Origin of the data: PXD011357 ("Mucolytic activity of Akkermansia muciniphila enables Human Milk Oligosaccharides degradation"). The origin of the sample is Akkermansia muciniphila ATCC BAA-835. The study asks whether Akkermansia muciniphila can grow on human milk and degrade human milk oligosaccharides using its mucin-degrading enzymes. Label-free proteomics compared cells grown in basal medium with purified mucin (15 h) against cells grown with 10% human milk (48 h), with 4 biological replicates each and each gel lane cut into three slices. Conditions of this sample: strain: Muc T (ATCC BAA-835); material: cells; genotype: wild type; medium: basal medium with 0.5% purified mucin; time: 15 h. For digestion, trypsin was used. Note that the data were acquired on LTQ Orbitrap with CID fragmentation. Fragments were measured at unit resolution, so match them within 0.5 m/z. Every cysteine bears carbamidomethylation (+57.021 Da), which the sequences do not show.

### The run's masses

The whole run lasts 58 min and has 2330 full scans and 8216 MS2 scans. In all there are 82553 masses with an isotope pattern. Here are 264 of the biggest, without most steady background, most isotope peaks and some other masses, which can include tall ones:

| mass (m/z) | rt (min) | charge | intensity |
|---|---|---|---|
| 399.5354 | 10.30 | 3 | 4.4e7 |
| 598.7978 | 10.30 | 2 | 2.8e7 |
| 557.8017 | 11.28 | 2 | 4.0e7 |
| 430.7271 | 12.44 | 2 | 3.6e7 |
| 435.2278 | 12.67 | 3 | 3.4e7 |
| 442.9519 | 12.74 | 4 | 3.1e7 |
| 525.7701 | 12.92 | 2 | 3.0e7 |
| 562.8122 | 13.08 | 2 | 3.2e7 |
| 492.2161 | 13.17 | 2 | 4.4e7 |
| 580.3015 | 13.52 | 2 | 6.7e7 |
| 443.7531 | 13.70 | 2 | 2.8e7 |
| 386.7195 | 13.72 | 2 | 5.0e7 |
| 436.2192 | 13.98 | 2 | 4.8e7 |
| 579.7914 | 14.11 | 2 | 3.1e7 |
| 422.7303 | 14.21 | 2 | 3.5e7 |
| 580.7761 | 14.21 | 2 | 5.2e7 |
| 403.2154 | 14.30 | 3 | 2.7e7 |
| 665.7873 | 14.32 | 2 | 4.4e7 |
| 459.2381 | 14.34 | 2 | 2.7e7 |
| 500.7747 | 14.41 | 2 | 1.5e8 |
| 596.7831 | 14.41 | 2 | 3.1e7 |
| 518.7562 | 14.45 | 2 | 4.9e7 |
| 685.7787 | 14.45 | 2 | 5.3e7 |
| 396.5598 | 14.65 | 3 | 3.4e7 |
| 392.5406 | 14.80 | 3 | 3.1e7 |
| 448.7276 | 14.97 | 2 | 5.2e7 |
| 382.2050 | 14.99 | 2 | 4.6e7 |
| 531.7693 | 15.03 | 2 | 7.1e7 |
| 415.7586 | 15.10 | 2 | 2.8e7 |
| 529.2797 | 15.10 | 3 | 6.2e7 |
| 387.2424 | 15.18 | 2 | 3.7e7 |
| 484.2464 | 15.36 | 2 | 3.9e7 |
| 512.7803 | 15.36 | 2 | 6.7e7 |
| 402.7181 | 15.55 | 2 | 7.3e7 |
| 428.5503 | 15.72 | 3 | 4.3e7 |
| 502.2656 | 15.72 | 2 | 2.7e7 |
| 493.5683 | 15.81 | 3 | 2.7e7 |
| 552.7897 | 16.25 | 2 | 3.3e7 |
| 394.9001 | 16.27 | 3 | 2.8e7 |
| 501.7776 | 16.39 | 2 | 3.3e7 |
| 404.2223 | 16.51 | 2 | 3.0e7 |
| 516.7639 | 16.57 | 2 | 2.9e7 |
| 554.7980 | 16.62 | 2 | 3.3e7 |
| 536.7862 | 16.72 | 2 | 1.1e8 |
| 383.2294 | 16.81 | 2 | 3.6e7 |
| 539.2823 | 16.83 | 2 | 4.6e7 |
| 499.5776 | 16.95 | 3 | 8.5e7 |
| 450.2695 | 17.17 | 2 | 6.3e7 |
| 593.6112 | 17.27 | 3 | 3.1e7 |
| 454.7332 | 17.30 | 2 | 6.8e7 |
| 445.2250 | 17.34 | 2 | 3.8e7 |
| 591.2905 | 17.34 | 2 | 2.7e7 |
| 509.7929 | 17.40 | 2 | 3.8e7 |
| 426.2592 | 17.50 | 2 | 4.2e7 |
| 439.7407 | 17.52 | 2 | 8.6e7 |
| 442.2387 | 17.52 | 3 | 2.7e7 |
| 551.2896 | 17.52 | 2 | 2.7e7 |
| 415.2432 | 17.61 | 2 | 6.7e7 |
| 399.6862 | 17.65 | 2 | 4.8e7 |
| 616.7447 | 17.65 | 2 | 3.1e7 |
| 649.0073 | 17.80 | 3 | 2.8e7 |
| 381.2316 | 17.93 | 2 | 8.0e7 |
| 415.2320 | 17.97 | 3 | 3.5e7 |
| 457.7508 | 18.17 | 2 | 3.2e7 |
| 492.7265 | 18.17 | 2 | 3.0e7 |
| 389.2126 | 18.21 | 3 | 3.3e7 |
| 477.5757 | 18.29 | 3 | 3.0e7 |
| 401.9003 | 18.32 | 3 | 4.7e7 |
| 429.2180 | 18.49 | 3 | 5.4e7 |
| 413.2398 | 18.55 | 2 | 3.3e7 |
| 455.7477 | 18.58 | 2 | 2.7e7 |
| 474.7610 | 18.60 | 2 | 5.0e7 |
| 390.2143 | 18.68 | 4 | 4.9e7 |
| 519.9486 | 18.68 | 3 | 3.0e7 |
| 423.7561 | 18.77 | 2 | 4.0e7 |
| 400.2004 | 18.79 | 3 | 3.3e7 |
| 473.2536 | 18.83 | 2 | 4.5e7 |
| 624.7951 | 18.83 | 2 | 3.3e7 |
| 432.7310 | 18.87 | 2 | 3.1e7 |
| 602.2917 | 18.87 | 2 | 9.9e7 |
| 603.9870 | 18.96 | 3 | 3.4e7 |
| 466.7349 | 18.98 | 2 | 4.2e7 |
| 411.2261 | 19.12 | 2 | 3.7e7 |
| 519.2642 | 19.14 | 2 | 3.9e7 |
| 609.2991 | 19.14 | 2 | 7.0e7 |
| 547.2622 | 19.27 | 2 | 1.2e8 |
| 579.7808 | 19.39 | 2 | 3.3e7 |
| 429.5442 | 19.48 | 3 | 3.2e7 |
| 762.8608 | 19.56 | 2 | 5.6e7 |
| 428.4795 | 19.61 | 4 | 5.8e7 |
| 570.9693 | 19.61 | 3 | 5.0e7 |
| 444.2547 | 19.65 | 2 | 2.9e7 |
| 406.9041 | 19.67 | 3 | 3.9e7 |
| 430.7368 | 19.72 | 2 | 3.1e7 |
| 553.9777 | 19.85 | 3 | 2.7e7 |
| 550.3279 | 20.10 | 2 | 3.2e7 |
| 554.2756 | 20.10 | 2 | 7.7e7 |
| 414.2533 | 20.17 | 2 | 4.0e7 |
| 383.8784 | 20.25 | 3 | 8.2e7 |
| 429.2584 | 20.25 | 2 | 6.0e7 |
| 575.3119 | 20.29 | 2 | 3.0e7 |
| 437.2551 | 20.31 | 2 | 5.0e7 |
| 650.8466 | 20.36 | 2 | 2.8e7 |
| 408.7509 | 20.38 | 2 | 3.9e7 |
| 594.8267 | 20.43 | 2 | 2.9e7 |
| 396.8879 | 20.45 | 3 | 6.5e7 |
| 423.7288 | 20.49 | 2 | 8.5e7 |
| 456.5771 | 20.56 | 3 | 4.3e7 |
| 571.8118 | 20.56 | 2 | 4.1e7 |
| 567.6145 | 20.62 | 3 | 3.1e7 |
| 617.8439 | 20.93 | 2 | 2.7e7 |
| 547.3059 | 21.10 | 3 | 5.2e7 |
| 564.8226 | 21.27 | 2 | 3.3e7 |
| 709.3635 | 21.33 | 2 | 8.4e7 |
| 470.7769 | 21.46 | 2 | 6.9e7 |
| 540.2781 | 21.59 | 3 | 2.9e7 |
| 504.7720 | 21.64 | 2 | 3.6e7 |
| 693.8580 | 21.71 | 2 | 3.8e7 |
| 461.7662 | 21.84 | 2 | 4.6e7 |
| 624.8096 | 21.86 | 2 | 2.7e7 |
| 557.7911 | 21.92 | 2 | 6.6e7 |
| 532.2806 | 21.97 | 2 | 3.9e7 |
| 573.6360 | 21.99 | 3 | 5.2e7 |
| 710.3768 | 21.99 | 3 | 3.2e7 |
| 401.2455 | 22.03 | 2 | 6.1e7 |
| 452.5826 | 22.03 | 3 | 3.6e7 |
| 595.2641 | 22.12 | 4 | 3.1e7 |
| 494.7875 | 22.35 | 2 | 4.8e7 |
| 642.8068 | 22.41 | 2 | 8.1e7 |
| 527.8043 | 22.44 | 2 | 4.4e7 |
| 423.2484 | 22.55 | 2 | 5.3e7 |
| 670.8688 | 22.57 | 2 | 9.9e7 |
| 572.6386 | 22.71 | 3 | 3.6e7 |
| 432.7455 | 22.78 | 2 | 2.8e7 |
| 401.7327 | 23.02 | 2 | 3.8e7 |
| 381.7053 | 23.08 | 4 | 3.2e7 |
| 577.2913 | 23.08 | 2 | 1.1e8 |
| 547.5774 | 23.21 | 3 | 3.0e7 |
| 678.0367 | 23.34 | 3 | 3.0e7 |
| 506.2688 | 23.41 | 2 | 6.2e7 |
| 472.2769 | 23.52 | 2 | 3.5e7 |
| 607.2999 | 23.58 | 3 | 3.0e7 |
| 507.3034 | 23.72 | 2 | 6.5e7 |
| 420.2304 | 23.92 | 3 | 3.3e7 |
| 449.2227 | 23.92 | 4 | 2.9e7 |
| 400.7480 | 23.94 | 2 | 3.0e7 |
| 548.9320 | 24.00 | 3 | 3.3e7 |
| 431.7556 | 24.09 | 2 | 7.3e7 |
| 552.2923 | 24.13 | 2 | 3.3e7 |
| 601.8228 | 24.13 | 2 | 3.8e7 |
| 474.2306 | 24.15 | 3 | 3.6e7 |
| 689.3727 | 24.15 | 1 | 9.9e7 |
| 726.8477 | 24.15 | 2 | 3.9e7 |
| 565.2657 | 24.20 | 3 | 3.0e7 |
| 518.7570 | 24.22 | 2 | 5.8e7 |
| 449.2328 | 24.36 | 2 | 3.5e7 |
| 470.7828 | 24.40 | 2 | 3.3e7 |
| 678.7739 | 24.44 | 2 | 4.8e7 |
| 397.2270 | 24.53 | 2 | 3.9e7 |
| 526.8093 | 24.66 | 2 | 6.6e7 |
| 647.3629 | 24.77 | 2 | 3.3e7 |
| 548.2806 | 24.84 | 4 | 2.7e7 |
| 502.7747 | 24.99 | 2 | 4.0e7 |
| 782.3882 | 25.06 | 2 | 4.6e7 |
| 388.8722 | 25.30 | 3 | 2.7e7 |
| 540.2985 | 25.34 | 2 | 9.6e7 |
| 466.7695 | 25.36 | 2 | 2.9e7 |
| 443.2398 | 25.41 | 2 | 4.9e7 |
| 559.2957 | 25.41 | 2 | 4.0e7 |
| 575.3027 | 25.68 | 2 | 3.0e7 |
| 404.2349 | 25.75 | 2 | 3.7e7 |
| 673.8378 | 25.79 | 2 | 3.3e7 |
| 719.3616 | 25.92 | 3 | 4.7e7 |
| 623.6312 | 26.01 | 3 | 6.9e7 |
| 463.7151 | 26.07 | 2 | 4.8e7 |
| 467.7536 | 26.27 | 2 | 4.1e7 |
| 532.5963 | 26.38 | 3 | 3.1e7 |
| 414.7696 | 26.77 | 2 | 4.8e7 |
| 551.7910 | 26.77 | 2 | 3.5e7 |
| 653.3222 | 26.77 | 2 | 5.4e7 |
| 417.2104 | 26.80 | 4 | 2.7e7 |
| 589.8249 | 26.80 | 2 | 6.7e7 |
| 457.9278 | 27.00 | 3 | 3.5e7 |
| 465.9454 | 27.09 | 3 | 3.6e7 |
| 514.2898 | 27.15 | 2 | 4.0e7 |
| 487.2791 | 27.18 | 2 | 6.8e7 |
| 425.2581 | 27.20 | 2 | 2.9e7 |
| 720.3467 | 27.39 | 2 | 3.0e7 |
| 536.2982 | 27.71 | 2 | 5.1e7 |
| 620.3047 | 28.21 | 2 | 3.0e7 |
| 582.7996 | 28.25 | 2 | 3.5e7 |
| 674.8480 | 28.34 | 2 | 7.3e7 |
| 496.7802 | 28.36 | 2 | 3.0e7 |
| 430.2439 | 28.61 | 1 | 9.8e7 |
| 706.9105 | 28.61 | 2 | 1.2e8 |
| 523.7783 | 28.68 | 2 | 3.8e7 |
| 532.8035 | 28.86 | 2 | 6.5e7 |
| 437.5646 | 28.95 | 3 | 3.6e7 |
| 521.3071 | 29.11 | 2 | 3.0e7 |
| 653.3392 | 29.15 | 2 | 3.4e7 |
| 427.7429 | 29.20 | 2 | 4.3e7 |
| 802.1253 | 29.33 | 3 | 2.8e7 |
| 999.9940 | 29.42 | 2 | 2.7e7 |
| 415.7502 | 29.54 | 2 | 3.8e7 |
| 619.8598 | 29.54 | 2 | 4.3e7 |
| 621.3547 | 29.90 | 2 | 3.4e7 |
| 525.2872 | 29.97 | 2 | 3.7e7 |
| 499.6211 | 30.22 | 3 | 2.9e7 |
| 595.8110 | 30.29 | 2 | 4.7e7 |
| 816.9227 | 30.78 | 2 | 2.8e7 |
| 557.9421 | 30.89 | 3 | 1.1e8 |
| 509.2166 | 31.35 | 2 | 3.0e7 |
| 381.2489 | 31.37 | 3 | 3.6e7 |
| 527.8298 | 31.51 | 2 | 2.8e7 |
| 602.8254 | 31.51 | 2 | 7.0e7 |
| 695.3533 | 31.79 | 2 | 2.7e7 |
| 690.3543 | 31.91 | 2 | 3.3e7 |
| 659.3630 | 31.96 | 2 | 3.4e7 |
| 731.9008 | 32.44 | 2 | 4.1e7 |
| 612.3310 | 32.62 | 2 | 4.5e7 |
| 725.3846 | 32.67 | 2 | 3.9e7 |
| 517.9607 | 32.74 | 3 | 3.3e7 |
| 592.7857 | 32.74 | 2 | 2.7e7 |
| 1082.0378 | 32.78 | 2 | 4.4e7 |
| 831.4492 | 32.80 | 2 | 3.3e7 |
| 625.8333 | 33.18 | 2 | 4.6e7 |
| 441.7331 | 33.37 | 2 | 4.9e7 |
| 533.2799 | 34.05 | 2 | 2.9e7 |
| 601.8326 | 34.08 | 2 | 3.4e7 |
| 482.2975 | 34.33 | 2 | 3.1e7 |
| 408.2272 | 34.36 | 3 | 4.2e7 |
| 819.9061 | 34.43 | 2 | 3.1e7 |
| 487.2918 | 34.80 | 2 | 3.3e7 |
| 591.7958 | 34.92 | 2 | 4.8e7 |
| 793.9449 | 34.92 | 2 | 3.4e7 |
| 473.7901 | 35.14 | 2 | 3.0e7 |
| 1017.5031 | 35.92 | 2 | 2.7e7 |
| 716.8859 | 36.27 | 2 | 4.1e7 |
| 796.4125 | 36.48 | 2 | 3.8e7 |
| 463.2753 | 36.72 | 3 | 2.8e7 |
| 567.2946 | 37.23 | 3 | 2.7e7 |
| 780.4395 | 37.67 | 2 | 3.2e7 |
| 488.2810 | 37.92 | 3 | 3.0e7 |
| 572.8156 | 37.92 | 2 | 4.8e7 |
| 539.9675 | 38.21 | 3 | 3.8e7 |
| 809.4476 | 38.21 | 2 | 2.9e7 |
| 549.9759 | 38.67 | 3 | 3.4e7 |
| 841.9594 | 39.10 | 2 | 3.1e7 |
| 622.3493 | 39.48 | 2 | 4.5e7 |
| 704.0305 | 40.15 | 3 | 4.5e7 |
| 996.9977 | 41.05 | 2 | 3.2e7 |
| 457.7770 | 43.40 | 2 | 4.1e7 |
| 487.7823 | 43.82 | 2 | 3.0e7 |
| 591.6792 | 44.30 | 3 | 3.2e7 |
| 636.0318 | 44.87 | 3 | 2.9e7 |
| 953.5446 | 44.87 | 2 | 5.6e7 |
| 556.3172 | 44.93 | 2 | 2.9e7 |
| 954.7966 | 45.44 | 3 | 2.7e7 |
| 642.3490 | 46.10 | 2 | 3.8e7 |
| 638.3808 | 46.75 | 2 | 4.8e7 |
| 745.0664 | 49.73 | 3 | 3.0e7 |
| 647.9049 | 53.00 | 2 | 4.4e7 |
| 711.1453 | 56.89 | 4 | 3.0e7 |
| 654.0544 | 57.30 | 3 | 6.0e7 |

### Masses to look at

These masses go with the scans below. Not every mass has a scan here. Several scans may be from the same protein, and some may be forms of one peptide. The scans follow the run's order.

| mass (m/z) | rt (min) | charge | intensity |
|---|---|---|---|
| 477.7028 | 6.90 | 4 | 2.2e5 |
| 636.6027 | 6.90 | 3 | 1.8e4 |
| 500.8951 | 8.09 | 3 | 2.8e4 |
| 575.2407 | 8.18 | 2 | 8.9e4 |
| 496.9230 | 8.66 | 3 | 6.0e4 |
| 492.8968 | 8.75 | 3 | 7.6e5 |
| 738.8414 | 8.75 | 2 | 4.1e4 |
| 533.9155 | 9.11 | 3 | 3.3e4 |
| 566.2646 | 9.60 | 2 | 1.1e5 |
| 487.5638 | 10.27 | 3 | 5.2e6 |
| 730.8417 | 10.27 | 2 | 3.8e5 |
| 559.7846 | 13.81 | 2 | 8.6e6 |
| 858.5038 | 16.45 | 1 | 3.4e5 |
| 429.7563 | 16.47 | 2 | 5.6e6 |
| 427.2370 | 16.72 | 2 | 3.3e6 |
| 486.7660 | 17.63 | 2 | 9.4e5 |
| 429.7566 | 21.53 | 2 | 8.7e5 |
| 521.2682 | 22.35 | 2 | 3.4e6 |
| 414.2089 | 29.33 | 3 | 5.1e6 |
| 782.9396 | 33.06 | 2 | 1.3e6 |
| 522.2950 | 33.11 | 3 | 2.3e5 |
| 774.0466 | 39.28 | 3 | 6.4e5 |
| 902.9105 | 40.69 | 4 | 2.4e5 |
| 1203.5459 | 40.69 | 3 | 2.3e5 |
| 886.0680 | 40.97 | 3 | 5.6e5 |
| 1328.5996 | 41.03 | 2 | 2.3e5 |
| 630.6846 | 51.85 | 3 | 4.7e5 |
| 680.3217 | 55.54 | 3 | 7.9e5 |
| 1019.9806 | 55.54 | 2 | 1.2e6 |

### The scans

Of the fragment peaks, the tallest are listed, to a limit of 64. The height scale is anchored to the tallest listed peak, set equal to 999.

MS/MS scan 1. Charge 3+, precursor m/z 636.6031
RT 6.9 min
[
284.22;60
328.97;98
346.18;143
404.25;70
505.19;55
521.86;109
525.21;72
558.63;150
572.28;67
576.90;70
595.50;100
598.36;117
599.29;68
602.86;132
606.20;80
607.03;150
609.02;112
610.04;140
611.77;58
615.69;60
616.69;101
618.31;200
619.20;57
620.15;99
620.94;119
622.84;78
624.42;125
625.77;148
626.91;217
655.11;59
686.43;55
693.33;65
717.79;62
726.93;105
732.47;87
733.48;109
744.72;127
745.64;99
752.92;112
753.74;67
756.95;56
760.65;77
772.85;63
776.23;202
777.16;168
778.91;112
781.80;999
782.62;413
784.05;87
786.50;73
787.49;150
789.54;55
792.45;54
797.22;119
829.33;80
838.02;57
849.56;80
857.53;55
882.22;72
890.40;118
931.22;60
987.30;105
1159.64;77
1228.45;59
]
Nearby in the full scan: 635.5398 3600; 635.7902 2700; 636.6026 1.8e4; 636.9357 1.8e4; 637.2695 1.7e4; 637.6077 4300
Fragment annotation:
* 404.25 = y3
* 776.23 = y6
* 610.04 = y10++
* 733.48 = y12++
* 781.80 = y13++
* 521.86 = y13+++
* 346.18 = b3
* 752.92 = b13++
* 772.85 = y13-H2O++
* 328.97 = b3-NH3
* 606.20 = b11-H2O++
Top candidate: CGQPCSKGEKPCDCPK
Est. probability: 90%

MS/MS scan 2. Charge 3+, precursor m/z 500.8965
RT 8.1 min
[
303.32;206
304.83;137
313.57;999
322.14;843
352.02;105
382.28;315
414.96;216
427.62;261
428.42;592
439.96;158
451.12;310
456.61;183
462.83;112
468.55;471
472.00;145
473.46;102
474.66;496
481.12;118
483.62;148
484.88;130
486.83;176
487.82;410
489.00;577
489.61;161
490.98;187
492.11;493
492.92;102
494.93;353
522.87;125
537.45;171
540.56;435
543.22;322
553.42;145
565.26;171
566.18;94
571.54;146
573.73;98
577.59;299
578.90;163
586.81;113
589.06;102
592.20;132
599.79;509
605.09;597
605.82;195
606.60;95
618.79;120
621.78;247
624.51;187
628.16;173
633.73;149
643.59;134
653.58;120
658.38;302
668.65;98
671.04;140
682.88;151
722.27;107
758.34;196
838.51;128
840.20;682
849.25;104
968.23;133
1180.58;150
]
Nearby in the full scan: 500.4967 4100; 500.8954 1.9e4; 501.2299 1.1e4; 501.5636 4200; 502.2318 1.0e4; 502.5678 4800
Fragment annotation:
* 303.32 = y2
* 322.14 = y5++
* 758.34 = y6
* 428.42 = y7++
* 540.56 = y9++
* 621.78 = y10++
* 599.79 = b10++
* 628.16 = b5-H2O
* 484.88 = b8-H2O++
* 494.93 = prec-H2O+++
Top candidate: EEYSHPDQPDKR
Est. probability: 99%

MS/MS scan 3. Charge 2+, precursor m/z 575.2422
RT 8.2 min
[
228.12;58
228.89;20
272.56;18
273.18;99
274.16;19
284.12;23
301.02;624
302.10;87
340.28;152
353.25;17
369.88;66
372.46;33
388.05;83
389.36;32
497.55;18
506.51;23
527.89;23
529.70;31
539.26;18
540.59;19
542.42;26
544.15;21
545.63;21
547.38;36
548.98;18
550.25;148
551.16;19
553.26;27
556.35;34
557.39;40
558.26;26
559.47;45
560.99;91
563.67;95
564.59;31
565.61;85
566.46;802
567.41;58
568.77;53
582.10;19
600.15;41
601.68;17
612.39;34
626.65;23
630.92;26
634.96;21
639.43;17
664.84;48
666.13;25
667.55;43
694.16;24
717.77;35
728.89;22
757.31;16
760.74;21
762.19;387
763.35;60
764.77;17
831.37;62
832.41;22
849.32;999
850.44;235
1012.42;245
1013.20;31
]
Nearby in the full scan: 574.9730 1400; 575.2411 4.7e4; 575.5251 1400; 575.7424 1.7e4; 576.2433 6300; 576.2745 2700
Fragment annotation:
* 550.25 = y4
* 762.19 = y6
* 849.32 = y7
* 1012.42 = y8
* 301.02 = b2
* 388.05 = b3
* 600.15 = b5
* 582.10 = b5-H2O
* 273.18 = a2
* 566.46 = prec-H2O++
* 551.16 = y4 13C
* 763.35 = y6 13C
* 850.44 = y7 13C
Top candidate: HYSPDTNCR
Est. probability: 99%

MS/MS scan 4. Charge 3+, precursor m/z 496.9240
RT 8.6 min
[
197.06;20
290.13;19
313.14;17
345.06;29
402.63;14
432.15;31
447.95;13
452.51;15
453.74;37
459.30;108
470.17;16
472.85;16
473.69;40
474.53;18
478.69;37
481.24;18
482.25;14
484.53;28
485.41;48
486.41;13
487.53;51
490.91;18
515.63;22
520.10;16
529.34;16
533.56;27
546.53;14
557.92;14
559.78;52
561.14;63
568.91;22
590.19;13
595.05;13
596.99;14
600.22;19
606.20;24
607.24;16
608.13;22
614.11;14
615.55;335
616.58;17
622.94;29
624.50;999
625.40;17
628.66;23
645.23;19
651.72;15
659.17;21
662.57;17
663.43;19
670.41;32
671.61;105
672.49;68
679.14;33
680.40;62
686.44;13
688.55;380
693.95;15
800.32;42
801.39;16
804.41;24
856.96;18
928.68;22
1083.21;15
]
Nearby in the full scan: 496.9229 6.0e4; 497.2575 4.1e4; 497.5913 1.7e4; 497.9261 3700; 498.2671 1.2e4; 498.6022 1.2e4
Fragment annotation:
* 432.15 = y4
* 561.14 = y5
* 345.06 = y6++
* 804.41 = y7
* 559.78 = y10++
* 624.50 = y11++
* 688.55 = y12++
* 459.30 = y12+++
* 800.32 = b7
* 671.61 = b12++
* 801.39 = b7 13C
Top candidate: IKEENADKEGIDK
Est. probability: 99%

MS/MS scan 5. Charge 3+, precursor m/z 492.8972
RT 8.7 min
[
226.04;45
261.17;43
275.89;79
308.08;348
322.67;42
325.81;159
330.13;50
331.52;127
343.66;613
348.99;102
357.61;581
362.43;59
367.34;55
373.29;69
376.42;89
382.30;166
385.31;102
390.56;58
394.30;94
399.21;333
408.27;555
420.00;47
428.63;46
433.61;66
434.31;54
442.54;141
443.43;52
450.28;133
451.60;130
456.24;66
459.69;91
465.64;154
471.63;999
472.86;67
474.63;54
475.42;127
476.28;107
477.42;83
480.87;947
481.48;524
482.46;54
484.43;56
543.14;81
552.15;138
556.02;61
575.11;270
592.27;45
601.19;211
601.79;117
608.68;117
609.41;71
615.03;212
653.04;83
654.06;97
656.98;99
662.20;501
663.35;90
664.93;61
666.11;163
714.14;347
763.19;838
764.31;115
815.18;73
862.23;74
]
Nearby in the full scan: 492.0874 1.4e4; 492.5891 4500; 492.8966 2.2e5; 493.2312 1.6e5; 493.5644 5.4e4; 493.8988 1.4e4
Fragment annotation:
* 575.11 = y5
* 662.20 = y6
* 331.52 = y6++
* 763.19 = y7
* 382.30 = y7++
* 862.23 = y8
* 601.19 = y11++
* 275.89 = b2
* 615.03 = b5
* 308.08 = b5++
* 714.14 = b6
* 357.61 = b6++
* 815.18 = b7
* 408.27 = b7++
* 451.60 = b8++
* 552.15 = b10++
* 608.68 = b11++
* 666.11 = b12++
* 399.21 = b7-H2O++
* 442.54 = b8-H2O++
* 543.14 = b10-H2O++
* 663.35 = y6 13C
* 764.31 = y7 13C
Top candidate: M(ox)QSHDVTSSNINK
Est. probability: 99%

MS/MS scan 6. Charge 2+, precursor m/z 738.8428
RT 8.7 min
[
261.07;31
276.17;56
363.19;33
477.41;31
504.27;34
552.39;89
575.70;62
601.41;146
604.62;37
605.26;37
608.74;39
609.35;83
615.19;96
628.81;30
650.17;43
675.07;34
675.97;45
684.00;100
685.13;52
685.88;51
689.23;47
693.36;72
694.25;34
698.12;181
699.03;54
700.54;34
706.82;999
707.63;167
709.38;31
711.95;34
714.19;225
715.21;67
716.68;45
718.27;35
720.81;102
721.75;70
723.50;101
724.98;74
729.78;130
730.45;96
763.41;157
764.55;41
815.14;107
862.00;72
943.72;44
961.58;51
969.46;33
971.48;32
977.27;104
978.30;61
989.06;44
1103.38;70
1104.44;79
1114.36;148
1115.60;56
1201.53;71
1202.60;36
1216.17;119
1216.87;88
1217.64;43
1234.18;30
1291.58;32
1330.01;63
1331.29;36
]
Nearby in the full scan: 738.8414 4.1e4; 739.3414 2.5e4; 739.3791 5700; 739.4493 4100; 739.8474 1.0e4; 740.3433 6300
Same neutral mass as scan 5, at another charge and at about the same time. Recurring here: scan 5's b2, b5, b6, b7, b10++, y7 and y11++.
Fragment annotation:
* 261.07 = y2
* 763.41 = y7
* 977.27 = y9
* 1114.36 = y10
* 1201.53 = y11
* 601.41 = y11++
* 276.17 = b2
* 363.19 = b3
* 615.19 = b5
* 714.19 = b6
* 815.14 = b7
* 1103.38 = b10
* 552.39 = b10++
* 1216.17 = b11
* 729.78 = prec-H2O++
* 715.21 = b6 13C
* 764.55 = y7 13C
* 978.30 = y9 13C
* 1202.60 = y11 13C
Top candidate: M(ox)QSHDVTSSNINK
Est. probability: 99%

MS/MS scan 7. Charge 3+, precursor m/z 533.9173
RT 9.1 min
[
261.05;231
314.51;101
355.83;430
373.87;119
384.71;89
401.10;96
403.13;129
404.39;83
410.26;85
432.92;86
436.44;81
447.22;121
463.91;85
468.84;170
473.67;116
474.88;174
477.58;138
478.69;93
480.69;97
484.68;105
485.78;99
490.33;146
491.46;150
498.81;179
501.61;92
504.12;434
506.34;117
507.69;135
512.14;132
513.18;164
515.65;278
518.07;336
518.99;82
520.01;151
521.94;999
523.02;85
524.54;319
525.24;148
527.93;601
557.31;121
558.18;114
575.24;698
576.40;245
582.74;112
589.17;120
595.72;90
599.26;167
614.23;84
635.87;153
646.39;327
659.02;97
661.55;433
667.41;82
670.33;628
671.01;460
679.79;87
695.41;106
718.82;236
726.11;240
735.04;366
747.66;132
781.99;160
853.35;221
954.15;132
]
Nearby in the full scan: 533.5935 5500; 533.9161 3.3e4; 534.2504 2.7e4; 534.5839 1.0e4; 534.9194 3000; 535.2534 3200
Fragment annotation: none
Top candidate: none found

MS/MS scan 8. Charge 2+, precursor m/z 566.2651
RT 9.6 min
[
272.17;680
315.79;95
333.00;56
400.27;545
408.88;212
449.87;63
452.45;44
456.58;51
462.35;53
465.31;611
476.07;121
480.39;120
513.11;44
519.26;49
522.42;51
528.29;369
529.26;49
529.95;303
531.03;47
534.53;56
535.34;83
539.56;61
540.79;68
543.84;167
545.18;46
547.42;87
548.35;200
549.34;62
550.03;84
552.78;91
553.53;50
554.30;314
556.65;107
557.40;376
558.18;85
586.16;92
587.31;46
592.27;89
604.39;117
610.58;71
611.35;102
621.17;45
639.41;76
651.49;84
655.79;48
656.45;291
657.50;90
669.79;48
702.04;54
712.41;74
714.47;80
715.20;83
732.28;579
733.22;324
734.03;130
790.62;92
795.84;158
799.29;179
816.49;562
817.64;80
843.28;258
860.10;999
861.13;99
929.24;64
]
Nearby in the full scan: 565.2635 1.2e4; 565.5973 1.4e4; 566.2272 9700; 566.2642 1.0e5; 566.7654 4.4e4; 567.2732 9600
Fragment annotation:
* 272.17 = y2
* 400.27 = y3
* 528.29 = y4
* 656.45 = y5
* 816.49 = y6
* 408.88 = y6++
* 465.31 = y7++
* 476.07 = b4
* 604.39 = b5
* 732.28 = b6
* 639.41 = y5-NH3
* 799.29 = y6-NH3
* 586.16 = b5-H2O
* 715.20 = b6-NH3
* 843.28 = b7-NH3
* 557.40 = prec-H2O++
* 529.26 = y4 13C
* 657.50 = y5 13C
* 733.22 = b6 13C
* 817.64 = y6 13C
Top candidate: SDICQQQPR
Est. probability: 99%

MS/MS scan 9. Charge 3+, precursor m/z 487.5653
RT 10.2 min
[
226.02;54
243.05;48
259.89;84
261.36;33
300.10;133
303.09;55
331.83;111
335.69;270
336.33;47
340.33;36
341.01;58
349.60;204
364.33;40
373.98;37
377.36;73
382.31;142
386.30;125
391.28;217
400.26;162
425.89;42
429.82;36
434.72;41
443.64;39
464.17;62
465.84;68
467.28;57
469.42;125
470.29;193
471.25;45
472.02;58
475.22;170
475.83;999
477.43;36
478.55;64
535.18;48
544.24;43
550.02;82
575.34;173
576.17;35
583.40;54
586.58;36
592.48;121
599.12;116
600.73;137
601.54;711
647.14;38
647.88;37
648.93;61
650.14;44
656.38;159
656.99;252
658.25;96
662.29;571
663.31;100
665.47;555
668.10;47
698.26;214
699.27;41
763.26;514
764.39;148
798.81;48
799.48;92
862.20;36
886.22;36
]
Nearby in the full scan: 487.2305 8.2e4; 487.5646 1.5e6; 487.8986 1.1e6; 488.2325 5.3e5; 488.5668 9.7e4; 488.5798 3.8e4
Relative to scan 5, this peptide measures about 16.00 Da lighter. Shared peaks include that scan's y5, y6, y6++, y7, y7++ and y11++. Shifted by that mass, divided by the ion's charge: scan 5's b2 to 259.89, b5 to 599.12, b5++ to 300.10, b6 to 698.26, b6++ to 349.60.
Fragment annotation:
* 575.34 = y5
* 662.29 = y6
* 331.83 = y6++
* 763.26 = y7
* 382.31 = y7++
* 601.54 = y11++
* 665.47 = y12++
* 259.89 = b2
* 599.12 = b5
* 300.10 = b5++
* 698.26 = b6
* 349.60 = b6++
* 799.48 = b7
* 400.26 = b7++
* 886.22 = b8
* 443.64 = b8++
* 544.24 = b10++
* 600.73 = b11++
* 658.25 = b12++
* 470.29 = y4-H2O
* 656.38 = y12-H2O++
* 391.28 = b7-H2O++
* 576.17 = y5 13C
* 663.31 = y6 13C
* 699.27 = b6 13C
* 764.39 = y7 13C
Top candidate: MQSHDVTSSNINK
Est. probability: 99%

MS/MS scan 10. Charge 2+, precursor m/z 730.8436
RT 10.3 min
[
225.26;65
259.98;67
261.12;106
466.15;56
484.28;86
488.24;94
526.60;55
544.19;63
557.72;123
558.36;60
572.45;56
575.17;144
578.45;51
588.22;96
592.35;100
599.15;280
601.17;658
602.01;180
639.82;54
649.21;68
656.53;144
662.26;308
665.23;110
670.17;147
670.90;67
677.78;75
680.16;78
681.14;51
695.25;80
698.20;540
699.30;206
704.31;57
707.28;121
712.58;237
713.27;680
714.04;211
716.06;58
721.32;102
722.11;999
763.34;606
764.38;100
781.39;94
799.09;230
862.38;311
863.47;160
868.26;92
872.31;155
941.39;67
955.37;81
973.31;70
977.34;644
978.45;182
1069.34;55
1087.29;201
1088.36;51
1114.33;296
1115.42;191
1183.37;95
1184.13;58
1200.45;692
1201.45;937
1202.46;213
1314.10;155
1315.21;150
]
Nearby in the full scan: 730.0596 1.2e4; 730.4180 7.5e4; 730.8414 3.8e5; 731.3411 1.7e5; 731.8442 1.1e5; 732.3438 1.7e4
The same neutral mass as scan 9, at another charge and at about the same time. Recurring here: that scan's b6, b7, b10++, y5, y6, y7, y11++ and y12++.
Fragment annotation:
* 261.12 = y2
* 488.24 = y4
* 575.17 = y5
* 662.26 = y6
* 763.34 = y7
* 862.38 = y8
* 977.34 = y9
* 1114.33 = y10
* 557.72 = y10++
* 1201.45 = y11
* 601.17 = y11++
* 665.23 = y12++
* 259.98 = b2
* 484.28 = b4
* 599.15 = b5
* 698.20 = b6
* 799.09 = b7
* 973.31 = b9
* 1087.29 = b10
* 544.19 = b10++
* 1200.45 = b11
* 466.15 = b4-H2O
* 680.16 = b6-H2O
* 868.26 = b8-H2O
* 955.37 = b9-H2O
* 1069.34 = b10-H2O
* 1183.37 = b11-NH3
* 670.17 = a6
* 722.11 = prec-H2O++
* 699.30 = b6 13C
* 764.38 = y7 13C
* 863.47 = y8 13C
* 978.45 = y9 13C
* 1088.36 = b10 13C
* 1115.42 = y10 13C
* 1202.46 = y11 13C
Top candidate: MQSHDVTSSNINK
Est. probability: 99%

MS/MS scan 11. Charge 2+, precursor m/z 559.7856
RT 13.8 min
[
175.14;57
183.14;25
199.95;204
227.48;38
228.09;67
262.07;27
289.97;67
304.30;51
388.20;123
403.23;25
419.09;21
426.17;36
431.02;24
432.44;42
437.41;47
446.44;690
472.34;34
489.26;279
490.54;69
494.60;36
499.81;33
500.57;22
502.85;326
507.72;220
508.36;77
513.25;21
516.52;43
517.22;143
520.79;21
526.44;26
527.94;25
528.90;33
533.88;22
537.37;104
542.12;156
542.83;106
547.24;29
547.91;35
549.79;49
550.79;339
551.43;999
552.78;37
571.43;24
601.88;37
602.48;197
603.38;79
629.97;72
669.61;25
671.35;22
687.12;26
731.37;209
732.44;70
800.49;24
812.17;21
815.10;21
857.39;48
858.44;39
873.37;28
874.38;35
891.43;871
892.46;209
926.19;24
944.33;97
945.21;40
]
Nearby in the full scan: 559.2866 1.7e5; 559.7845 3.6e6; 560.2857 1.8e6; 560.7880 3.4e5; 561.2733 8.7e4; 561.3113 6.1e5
Fragment annotation:
* 175.14 = y1
* 304.30 = y2
* 489.26 = y4
* 602.48 = y5
* 731.37 = y6
* 891.43 = y7
* 446.44 = y7++
* 502.85 = y8++
* 228.09 = b2
* 388.20 = b3
* 517.22 = b4
* 944.33 = b8
* 472.34 = y4-NH3
* 873.37 = y7-H2O
* 874.38 = y7-NH3
* 550.79 = prec-H2O++
* 603.38 = y5 13C
* 732.44 = y6 13C
* 892.46 = y7 13C
* 945.21 = b8 13C
Top candidate: NICEIGKER
Est. probability: 99%

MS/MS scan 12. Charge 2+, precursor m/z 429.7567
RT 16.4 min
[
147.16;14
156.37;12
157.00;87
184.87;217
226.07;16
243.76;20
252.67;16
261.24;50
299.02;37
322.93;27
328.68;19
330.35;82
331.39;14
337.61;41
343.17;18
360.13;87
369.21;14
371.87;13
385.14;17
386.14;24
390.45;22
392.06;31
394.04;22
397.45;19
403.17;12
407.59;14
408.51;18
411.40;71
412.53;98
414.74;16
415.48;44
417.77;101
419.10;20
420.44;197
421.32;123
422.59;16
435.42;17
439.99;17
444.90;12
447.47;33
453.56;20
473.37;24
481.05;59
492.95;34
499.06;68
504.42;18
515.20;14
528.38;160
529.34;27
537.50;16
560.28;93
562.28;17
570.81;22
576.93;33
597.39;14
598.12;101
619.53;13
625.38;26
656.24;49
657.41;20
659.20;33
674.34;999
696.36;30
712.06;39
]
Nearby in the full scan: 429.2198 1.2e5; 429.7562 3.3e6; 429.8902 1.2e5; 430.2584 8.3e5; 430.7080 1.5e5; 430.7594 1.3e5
Fragment annotation:
* 360.13 = y3
* 473.37 = y4
* 560.28 = y5
* 674.34 = y6
* 337.61 = y6++
* 184.87 = b2
* 299.02 = b3
* 386.14 = b4
* 499.06 = b5
* 598.12 = b6
* 656.24 = y6-H2O
* 481.05 = b5-H2O
* 157.00 = a2
* 420.44 = prec-H2O++
* 657.41 = y6-H2O 13C
Top candidate: AINSLVNK
Est. probability: 99%

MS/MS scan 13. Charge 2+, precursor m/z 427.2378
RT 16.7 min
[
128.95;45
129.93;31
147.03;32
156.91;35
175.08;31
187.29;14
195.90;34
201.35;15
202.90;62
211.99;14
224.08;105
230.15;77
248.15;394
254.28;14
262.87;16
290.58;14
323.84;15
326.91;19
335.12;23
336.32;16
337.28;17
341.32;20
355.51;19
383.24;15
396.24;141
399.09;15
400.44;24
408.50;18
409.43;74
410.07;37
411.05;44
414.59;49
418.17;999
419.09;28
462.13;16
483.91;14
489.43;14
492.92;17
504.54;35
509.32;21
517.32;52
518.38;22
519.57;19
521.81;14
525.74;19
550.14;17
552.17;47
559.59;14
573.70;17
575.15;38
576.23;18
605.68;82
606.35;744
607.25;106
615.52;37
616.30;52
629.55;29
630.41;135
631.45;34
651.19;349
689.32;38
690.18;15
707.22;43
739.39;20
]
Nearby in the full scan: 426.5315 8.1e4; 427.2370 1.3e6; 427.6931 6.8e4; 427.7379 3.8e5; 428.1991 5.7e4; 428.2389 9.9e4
Fragment annotation: none
Top candidate: unassigned

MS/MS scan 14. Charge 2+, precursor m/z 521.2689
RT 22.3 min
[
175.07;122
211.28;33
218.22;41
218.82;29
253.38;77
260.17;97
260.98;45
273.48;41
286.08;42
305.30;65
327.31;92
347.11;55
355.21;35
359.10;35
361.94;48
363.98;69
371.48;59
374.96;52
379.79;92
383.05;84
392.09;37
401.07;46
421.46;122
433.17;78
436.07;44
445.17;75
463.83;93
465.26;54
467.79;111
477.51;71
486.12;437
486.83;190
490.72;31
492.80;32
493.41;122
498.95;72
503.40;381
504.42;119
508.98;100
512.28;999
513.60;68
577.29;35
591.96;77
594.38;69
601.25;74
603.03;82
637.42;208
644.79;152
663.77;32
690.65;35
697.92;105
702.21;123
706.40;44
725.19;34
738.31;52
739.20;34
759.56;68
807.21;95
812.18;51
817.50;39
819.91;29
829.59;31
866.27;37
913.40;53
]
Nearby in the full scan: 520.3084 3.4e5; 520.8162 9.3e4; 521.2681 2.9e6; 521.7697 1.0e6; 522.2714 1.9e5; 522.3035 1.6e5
Fragment annotation: none
Top candidate: unknown

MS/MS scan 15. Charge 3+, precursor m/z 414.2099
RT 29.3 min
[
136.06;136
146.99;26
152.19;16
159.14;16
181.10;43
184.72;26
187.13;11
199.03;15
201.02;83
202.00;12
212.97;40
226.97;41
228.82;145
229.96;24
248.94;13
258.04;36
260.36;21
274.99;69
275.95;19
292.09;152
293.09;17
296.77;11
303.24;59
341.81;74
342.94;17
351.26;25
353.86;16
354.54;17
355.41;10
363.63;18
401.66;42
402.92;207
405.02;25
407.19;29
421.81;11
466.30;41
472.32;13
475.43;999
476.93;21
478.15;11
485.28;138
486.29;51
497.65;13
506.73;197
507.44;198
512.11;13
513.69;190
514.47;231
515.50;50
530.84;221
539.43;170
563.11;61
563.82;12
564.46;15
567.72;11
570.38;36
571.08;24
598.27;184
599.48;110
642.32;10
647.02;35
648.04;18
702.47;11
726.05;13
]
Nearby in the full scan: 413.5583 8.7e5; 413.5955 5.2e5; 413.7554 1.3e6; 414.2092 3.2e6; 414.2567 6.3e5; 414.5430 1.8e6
Fragment annotation:
* 303.24 = y2
* 351.26 = y5++
* 401.66 = y6++
* 475.43 = y7++
* 539.43 = y8++
* 292.09 = b2
* 136.06 = Y immonium
Top candidate: YQFTWPDKR
Est. probability: 99%

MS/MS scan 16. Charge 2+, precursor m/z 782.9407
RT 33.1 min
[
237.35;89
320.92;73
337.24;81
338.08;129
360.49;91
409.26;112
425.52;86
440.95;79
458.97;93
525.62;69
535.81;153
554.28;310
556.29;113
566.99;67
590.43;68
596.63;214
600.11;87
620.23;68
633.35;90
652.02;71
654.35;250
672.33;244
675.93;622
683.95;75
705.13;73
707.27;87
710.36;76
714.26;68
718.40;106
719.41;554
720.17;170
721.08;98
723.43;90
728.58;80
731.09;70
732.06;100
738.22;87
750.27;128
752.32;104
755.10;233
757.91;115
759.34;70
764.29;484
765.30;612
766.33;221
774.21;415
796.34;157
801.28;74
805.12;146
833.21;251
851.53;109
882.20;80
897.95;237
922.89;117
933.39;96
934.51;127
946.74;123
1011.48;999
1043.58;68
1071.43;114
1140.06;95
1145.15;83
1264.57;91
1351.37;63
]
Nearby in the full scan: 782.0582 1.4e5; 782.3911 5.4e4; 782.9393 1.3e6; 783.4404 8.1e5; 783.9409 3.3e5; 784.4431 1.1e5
Fragment annotation:
* 714.26 = y7
* 801.28 = y8
* 1011.48 = y10
* 675.93 = y13++
* 440.95 = b4
* 554.28 = b5
* 764.29 = b7
* 851.53 = b8
* 633.35 = b6-H2O
* 774.21 = prec-H2O++
Top candidate: LTPEIPLSPSINGAR
Est. probability: 90%

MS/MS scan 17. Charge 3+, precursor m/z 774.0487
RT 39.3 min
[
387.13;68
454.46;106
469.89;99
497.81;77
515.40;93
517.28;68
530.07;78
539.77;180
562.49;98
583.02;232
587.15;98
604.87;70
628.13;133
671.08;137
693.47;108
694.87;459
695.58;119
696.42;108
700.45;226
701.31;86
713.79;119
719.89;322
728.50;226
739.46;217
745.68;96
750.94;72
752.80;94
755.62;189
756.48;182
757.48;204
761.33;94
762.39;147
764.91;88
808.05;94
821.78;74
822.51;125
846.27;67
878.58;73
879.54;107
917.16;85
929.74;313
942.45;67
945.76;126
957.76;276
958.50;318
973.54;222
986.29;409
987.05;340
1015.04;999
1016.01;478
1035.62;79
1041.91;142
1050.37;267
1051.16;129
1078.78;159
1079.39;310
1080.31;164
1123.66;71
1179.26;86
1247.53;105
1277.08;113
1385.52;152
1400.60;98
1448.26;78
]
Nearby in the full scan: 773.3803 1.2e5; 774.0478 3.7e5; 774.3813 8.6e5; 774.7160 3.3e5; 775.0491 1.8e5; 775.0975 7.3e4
Fragment annotation:
* 986.29 = y8
* 1123.66 = y9
* 1385.52 = y11
* 693.47 = y11++
* 821.78 = y14++
* 929.74 = y16++
* 957.76 = y17++
* 1015.04 = y19++
* 1050.37 = y20++
* 1079.39 = y21++
* 846.27 = b10-H2O
* 719.89 = y21+++ or y12-H2O++
Top candidate: YGAGGGTNSVAYVHEYILAYSK
Est. probability: 99%

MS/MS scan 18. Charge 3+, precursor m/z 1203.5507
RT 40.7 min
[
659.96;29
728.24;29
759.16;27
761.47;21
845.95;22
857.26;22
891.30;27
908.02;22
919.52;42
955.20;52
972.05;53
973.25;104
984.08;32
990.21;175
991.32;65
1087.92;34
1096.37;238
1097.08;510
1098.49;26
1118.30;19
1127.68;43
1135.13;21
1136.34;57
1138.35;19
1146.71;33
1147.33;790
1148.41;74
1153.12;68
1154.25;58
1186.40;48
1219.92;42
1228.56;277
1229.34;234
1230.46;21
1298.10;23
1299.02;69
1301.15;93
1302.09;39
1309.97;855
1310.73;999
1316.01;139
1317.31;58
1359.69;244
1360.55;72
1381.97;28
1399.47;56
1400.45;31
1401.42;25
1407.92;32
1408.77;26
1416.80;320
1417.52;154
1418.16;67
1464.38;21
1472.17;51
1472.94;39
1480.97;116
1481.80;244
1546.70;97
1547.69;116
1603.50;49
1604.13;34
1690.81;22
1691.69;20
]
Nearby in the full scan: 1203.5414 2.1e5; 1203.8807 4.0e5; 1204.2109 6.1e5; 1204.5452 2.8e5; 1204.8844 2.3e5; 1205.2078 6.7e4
Fragment annotation:
* 728.24 = y6
* 857.26 = y7
* 1118.30 = y9
* 919.52 = y15++
* 984.08 = y16++
* 1096.37 = y18++
* 1147.33 = y19++
* 1228.56 = y20++
* 1309.97 = y21++
* 1359.69 = y22++
* 1416.80 = y23++
* 1480.97 = y24++
* 1546.70 = y25++
* 891.30 = b8
* 990.21 = b9
* 1417.52 = b12
* 1547.69 = b26++
* 1301.15 = y21-H2O++
* 973.25 = b9-NH3
* 1136.34 = b10-NH3
* 1399.47 = b12-H2O
* 991.32 = b9 13C
Top candidate: LDSSNMENVYYTPQEFDEQSLFNENVKPDR
Est. probability: 99%

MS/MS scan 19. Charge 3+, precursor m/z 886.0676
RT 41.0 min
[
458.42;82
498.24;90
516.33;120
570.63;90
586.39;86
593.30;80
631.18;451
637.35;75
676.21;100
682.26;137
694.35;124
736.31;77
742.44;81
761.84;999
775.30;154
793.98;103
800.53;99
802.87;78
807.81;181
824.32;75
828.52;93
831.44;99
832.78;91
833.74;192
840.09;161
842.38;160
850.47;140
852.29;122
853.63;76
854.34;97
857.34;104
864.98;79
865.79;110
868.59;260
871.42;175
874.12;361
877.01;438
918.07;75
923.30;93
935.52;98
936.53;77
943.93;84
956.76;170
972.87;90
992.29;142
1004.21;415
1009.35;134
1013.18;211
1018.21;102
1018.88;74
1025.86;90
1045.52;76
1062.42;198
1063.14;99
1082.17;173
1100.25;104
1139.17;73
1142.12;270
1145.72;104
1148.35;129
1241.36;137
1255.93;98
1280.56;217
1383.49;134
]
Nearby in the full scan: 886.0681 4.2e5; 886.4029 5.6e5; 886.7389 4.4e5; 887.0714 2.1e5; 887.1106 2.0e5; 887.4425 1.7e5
Fragment annotation:
* 516.33 = y4
* 631.18 = y5
* 637.35 = y11++
* 832.78 = y14++
* 918.07 = y16++
* 1018.88 = y18++
* 992.29 = b9
* 1139.17 = b10
* 1383.49 = b12
* 842.38 = b15++
* 956.76 = b17++
* 1241.36 = b22++
* 498.24 = y4-H2O
* 1004.21 = b18-H2O++
* 593.30 = a5
Top candidate: SEFEQNSGLFDEEGNQTIDPMLR
Est. probability: 90%

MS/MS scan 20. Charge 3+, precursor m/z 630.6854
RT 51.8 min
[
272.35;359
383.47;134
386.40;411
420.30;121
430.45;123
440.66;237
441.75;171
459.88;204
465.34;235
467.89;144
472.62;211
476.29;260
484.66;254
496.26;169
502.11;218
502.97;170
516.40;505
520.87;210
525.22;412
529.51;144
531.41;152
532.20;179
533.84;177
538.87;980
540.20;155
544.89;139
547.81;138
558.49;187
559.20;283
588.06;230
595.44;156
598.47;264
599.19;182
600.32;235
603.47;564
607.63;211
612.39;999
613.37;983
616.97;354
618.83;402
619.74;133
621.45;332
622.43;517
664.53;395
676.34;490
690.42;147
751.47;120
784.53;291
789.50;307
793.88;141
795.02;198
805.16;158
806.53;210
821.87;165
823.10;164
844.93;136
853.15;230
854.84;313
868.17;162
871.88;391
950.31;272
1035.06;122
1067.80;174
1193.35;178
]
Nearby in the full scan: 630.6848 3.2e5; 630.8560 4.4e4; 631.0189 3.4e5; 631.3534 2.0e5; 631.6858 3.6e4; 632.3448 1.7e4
Fragment annotation:
* 676.34 = y6
* 853.15 = y16++
* 484.66 = b10++
* 1067.80 = b11
* 821.87 = b16++
* 784.53 = b15-H2O++
Top candidate: KGTPLSLIASVFNQEGTK
Est. probability: 40%
Runners-up: none of these (60%)

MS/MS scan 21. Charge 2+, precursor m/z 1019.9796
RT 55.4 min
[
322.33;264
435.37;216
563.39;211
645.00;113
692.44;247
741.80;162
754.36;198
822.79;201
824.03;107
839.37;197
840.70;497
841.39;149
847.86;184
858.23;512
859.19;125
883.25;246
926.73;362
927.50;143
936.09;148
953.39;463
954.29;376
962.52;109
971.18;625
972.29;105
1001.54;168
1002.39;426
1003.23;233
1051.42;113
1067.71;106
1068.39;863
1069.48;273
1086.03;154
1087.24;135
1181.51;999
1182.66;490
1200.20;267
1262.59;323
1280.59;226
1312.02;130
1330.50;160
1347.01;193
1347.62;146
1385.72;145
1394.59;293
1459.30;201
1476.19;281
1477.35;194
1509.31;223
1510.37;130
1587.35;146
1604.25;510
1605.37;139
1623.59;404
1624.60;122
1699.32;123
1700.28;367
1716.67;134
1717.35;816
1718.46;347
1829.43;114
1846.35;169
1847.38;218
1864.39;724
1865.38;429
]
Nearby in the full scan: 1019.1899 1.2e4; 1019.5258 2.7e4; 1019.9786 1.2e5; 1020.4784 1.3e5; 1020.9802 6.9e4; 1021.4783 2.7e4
Fragment annotation:
* 435.37 = y3
* 563.39 = y4
* 692.44 = y5
* 839.37 = y6
* 953.39 = y7
* 1068.39 = y8
* 1181.51 = y9
* 1280.59 = y10
* 1394.59 = y11
* 1623.59 = y13
* 847.86 = y14++
* 883.25 = y15++
* 926.73 = y16++
* 962.52 = y17++
* 645.00 = b7
* 858.23 = b9
* 971.18 = b10
* 1200.20 = b12
* 1347.62 = b13
* 1051.42 = y8-NH3
* 1330.50 = b13-NH3
* 1459.30 = b14-NH3
* 859.19 = b9 13C
* 972.29 = b10 13C
* 1069.48 = y8 13C
* 1182.66 = y9 13C
* 1624.60 = y13 13C
Top candidate: DASAANDNVIDNFEQIFR
Est. probability: 99%

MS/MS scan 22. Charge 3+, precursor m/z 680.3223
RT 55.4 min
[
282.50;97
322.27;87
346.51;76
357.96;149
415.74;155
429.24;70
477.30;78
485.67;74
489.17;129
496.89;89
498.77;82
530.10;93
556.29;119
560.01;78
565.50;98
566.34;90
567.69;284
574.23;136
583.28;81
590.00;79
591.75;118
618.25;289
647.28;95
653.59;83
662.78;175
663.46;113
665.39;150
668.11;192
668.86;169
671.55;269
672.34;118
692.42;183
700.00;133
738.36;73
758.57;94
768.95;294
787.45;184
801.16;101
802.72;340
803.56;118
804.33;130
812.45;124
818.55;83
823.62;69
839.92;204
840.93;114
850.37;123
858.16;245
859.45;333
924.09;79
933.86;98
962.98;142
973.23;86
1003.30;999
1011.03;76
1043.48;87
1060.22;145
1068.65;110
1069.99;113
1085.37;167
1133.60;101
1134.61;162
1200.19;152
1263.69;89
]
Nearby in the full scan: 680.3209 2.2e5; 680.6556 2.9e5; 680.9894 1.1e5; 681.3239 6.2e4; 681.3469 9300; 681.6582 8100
Fragment annotation:
* 346.51 = y5++
* 812.45 = y13++
* 530.10 = b6
* 858.16 = b9
* 1200.19 = b12
* 802.72 = b15++
* 859.45 = b16++
* 850.37 = b16-H2O++
* 591.75 = b12-H2O++ or y9++
Top candidate: DASAANDNVIDNFEQIFR
Est. probability: 99%

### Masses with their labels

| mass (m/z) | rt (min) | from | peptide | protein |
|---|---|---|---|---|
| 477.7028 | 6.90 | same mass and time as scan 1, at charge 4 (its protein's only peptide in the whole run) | CGQPCSKGEKPCDCPK | Metallothionein (B2URQ0) (rests on one peptide) |
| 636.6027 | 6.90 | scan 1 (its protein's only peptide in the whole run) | CGQPCSKGEKPCDCPK | Metallothionein (B2URQ0) (rests on one peptide) |
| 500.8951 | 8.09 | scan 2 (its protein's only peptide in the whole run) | EEYSHPDQPDKR | Sulfatase-modifying factor enzyme-like domain-containing protein (B2UMQ0) (rests on one peptide) |
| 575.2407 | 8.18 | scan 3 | HYSPDTNCR | site-specific DNA-methyltransferase (adenine-specific) (B2ULF5) |
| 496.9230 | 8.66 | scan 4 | IKEENADKEGIDK | site-specific DNA-methyltransferase (adenine-specific) (B2ULF5) |
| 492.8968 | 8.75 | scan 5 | M(ox)QSHDVTSSNINK | site-specific DNA-methyltransferase (adenine-specific) (B2ULF5) |
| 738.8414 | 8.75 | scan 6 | M(ox)QSHDVTSSNINK | site-specific DNA-methyltransferase (adenine-specific) (B2ULF5) |
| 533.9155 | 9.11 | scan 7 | unknown | - |
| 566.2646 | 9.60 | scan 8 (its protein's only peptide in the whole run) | SDICQQQPR | Squalene/phytoene synthase (B2UL13) (rests on one peptide) |
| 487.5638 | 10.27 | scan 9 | MQSHDVTSSNINK | site-specific DNA-methyltransferase (adenine-specific) (B2ULF5) |
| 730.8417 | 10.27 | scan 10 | MQSHDVTSSNINK | site-specific DNA-methyltransferase (adenine-specific) (B2ULF5) |
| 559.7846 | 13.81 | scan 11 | NICEIGKER | site-specific DNA-methyltransferase (adenine-specific) (B2ULF5) |
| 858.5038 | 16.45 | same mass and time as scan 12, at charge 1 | AINSLVNK | Uncharacterized protein (B2UR41) |
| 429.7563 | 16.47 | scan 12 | AINSLVNK | Uncharacterized protein (B2UR41) |
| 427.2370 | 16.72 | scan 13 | unknown | - |
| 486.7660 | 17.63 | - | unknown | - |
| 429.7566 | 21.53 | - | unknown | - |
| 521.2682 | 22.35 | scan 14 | unknown | - |
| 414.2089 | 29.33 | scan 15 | YQFTWPDKR | site-specific DNA-methyltransferase (adenine-specific) (B2ULF5) |
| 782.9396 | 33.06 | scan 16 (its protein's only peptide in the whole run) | LTPEIPLSPSINGAR | Alpha-galactosidase (B2URC7) (rests on one peptide) |
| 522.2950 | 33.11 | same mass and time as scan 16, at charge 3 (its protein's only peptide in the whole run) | LTPEIPLSPSINGAR | Alpha-galactosidase (B2URC7) (rests on one peptide) |
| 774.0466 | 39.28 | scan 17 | YGAGGGTNSVAYVHEYILAYSK | site-specific DNA-methyltransferase (adenine-specific) (B2ULF5) |
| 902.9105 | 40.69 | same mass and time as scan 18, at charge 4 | LDSSNMENVYYTPQEFDEQSLFNENVKPDR | site-specific DNA-methyltransferase (adenine-specific) (B2ULF5) |
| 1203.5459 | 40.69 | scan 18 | LDSSNMENVYYTPQEFDEQSLFNENVKPDR | site-specific DNA-methyltransferase (adenine-specific) (B2ULF5) |
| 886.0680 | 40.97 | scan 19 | SEFEQNSGLFDEEGNQTIDPMLR | site-specific DNA-methyltransferase (adenine-specific) (B2ULF5) |
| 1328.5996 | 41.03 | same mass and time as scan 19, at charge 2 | SEFEQNSGLFDEEGNQTIDPMLR | site-specific DNA-methyltransferase (adenine-specific) (B2ULF5) |
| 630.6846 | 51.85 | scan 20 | KGTPLSLIASVFNQEGTK (only a guess) | site-specific DNA-methyltransferase (adenine-specific) (B2ULF5), if the peptide is right |
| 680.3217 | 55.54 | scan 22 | DASAANDNVIDNFEQIFR | site-specific DNA-methyltransferase (adenine-specific) (B2ULF5) |
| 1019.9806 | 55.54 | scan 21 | DASAANDNVIDNFEQIFR | site-specific DNA-methyltransferase (adenine-specific) (B2ULF5) |

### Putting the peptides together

- Scans 3, 4, 5, 6, 9, 10, 11, 15, 17, 18, 19, 21 and 22: 9 peptides of site-specific DNA-methyltransferase (adenine-specific) (Amuc_1521, B2ULF5). These scans cover residues 6-18, 62-70, 147-169, 237-258, 470-478, 486-498, 508-537 and 604-630 of its 632 residues. Scan 20 may belong here too.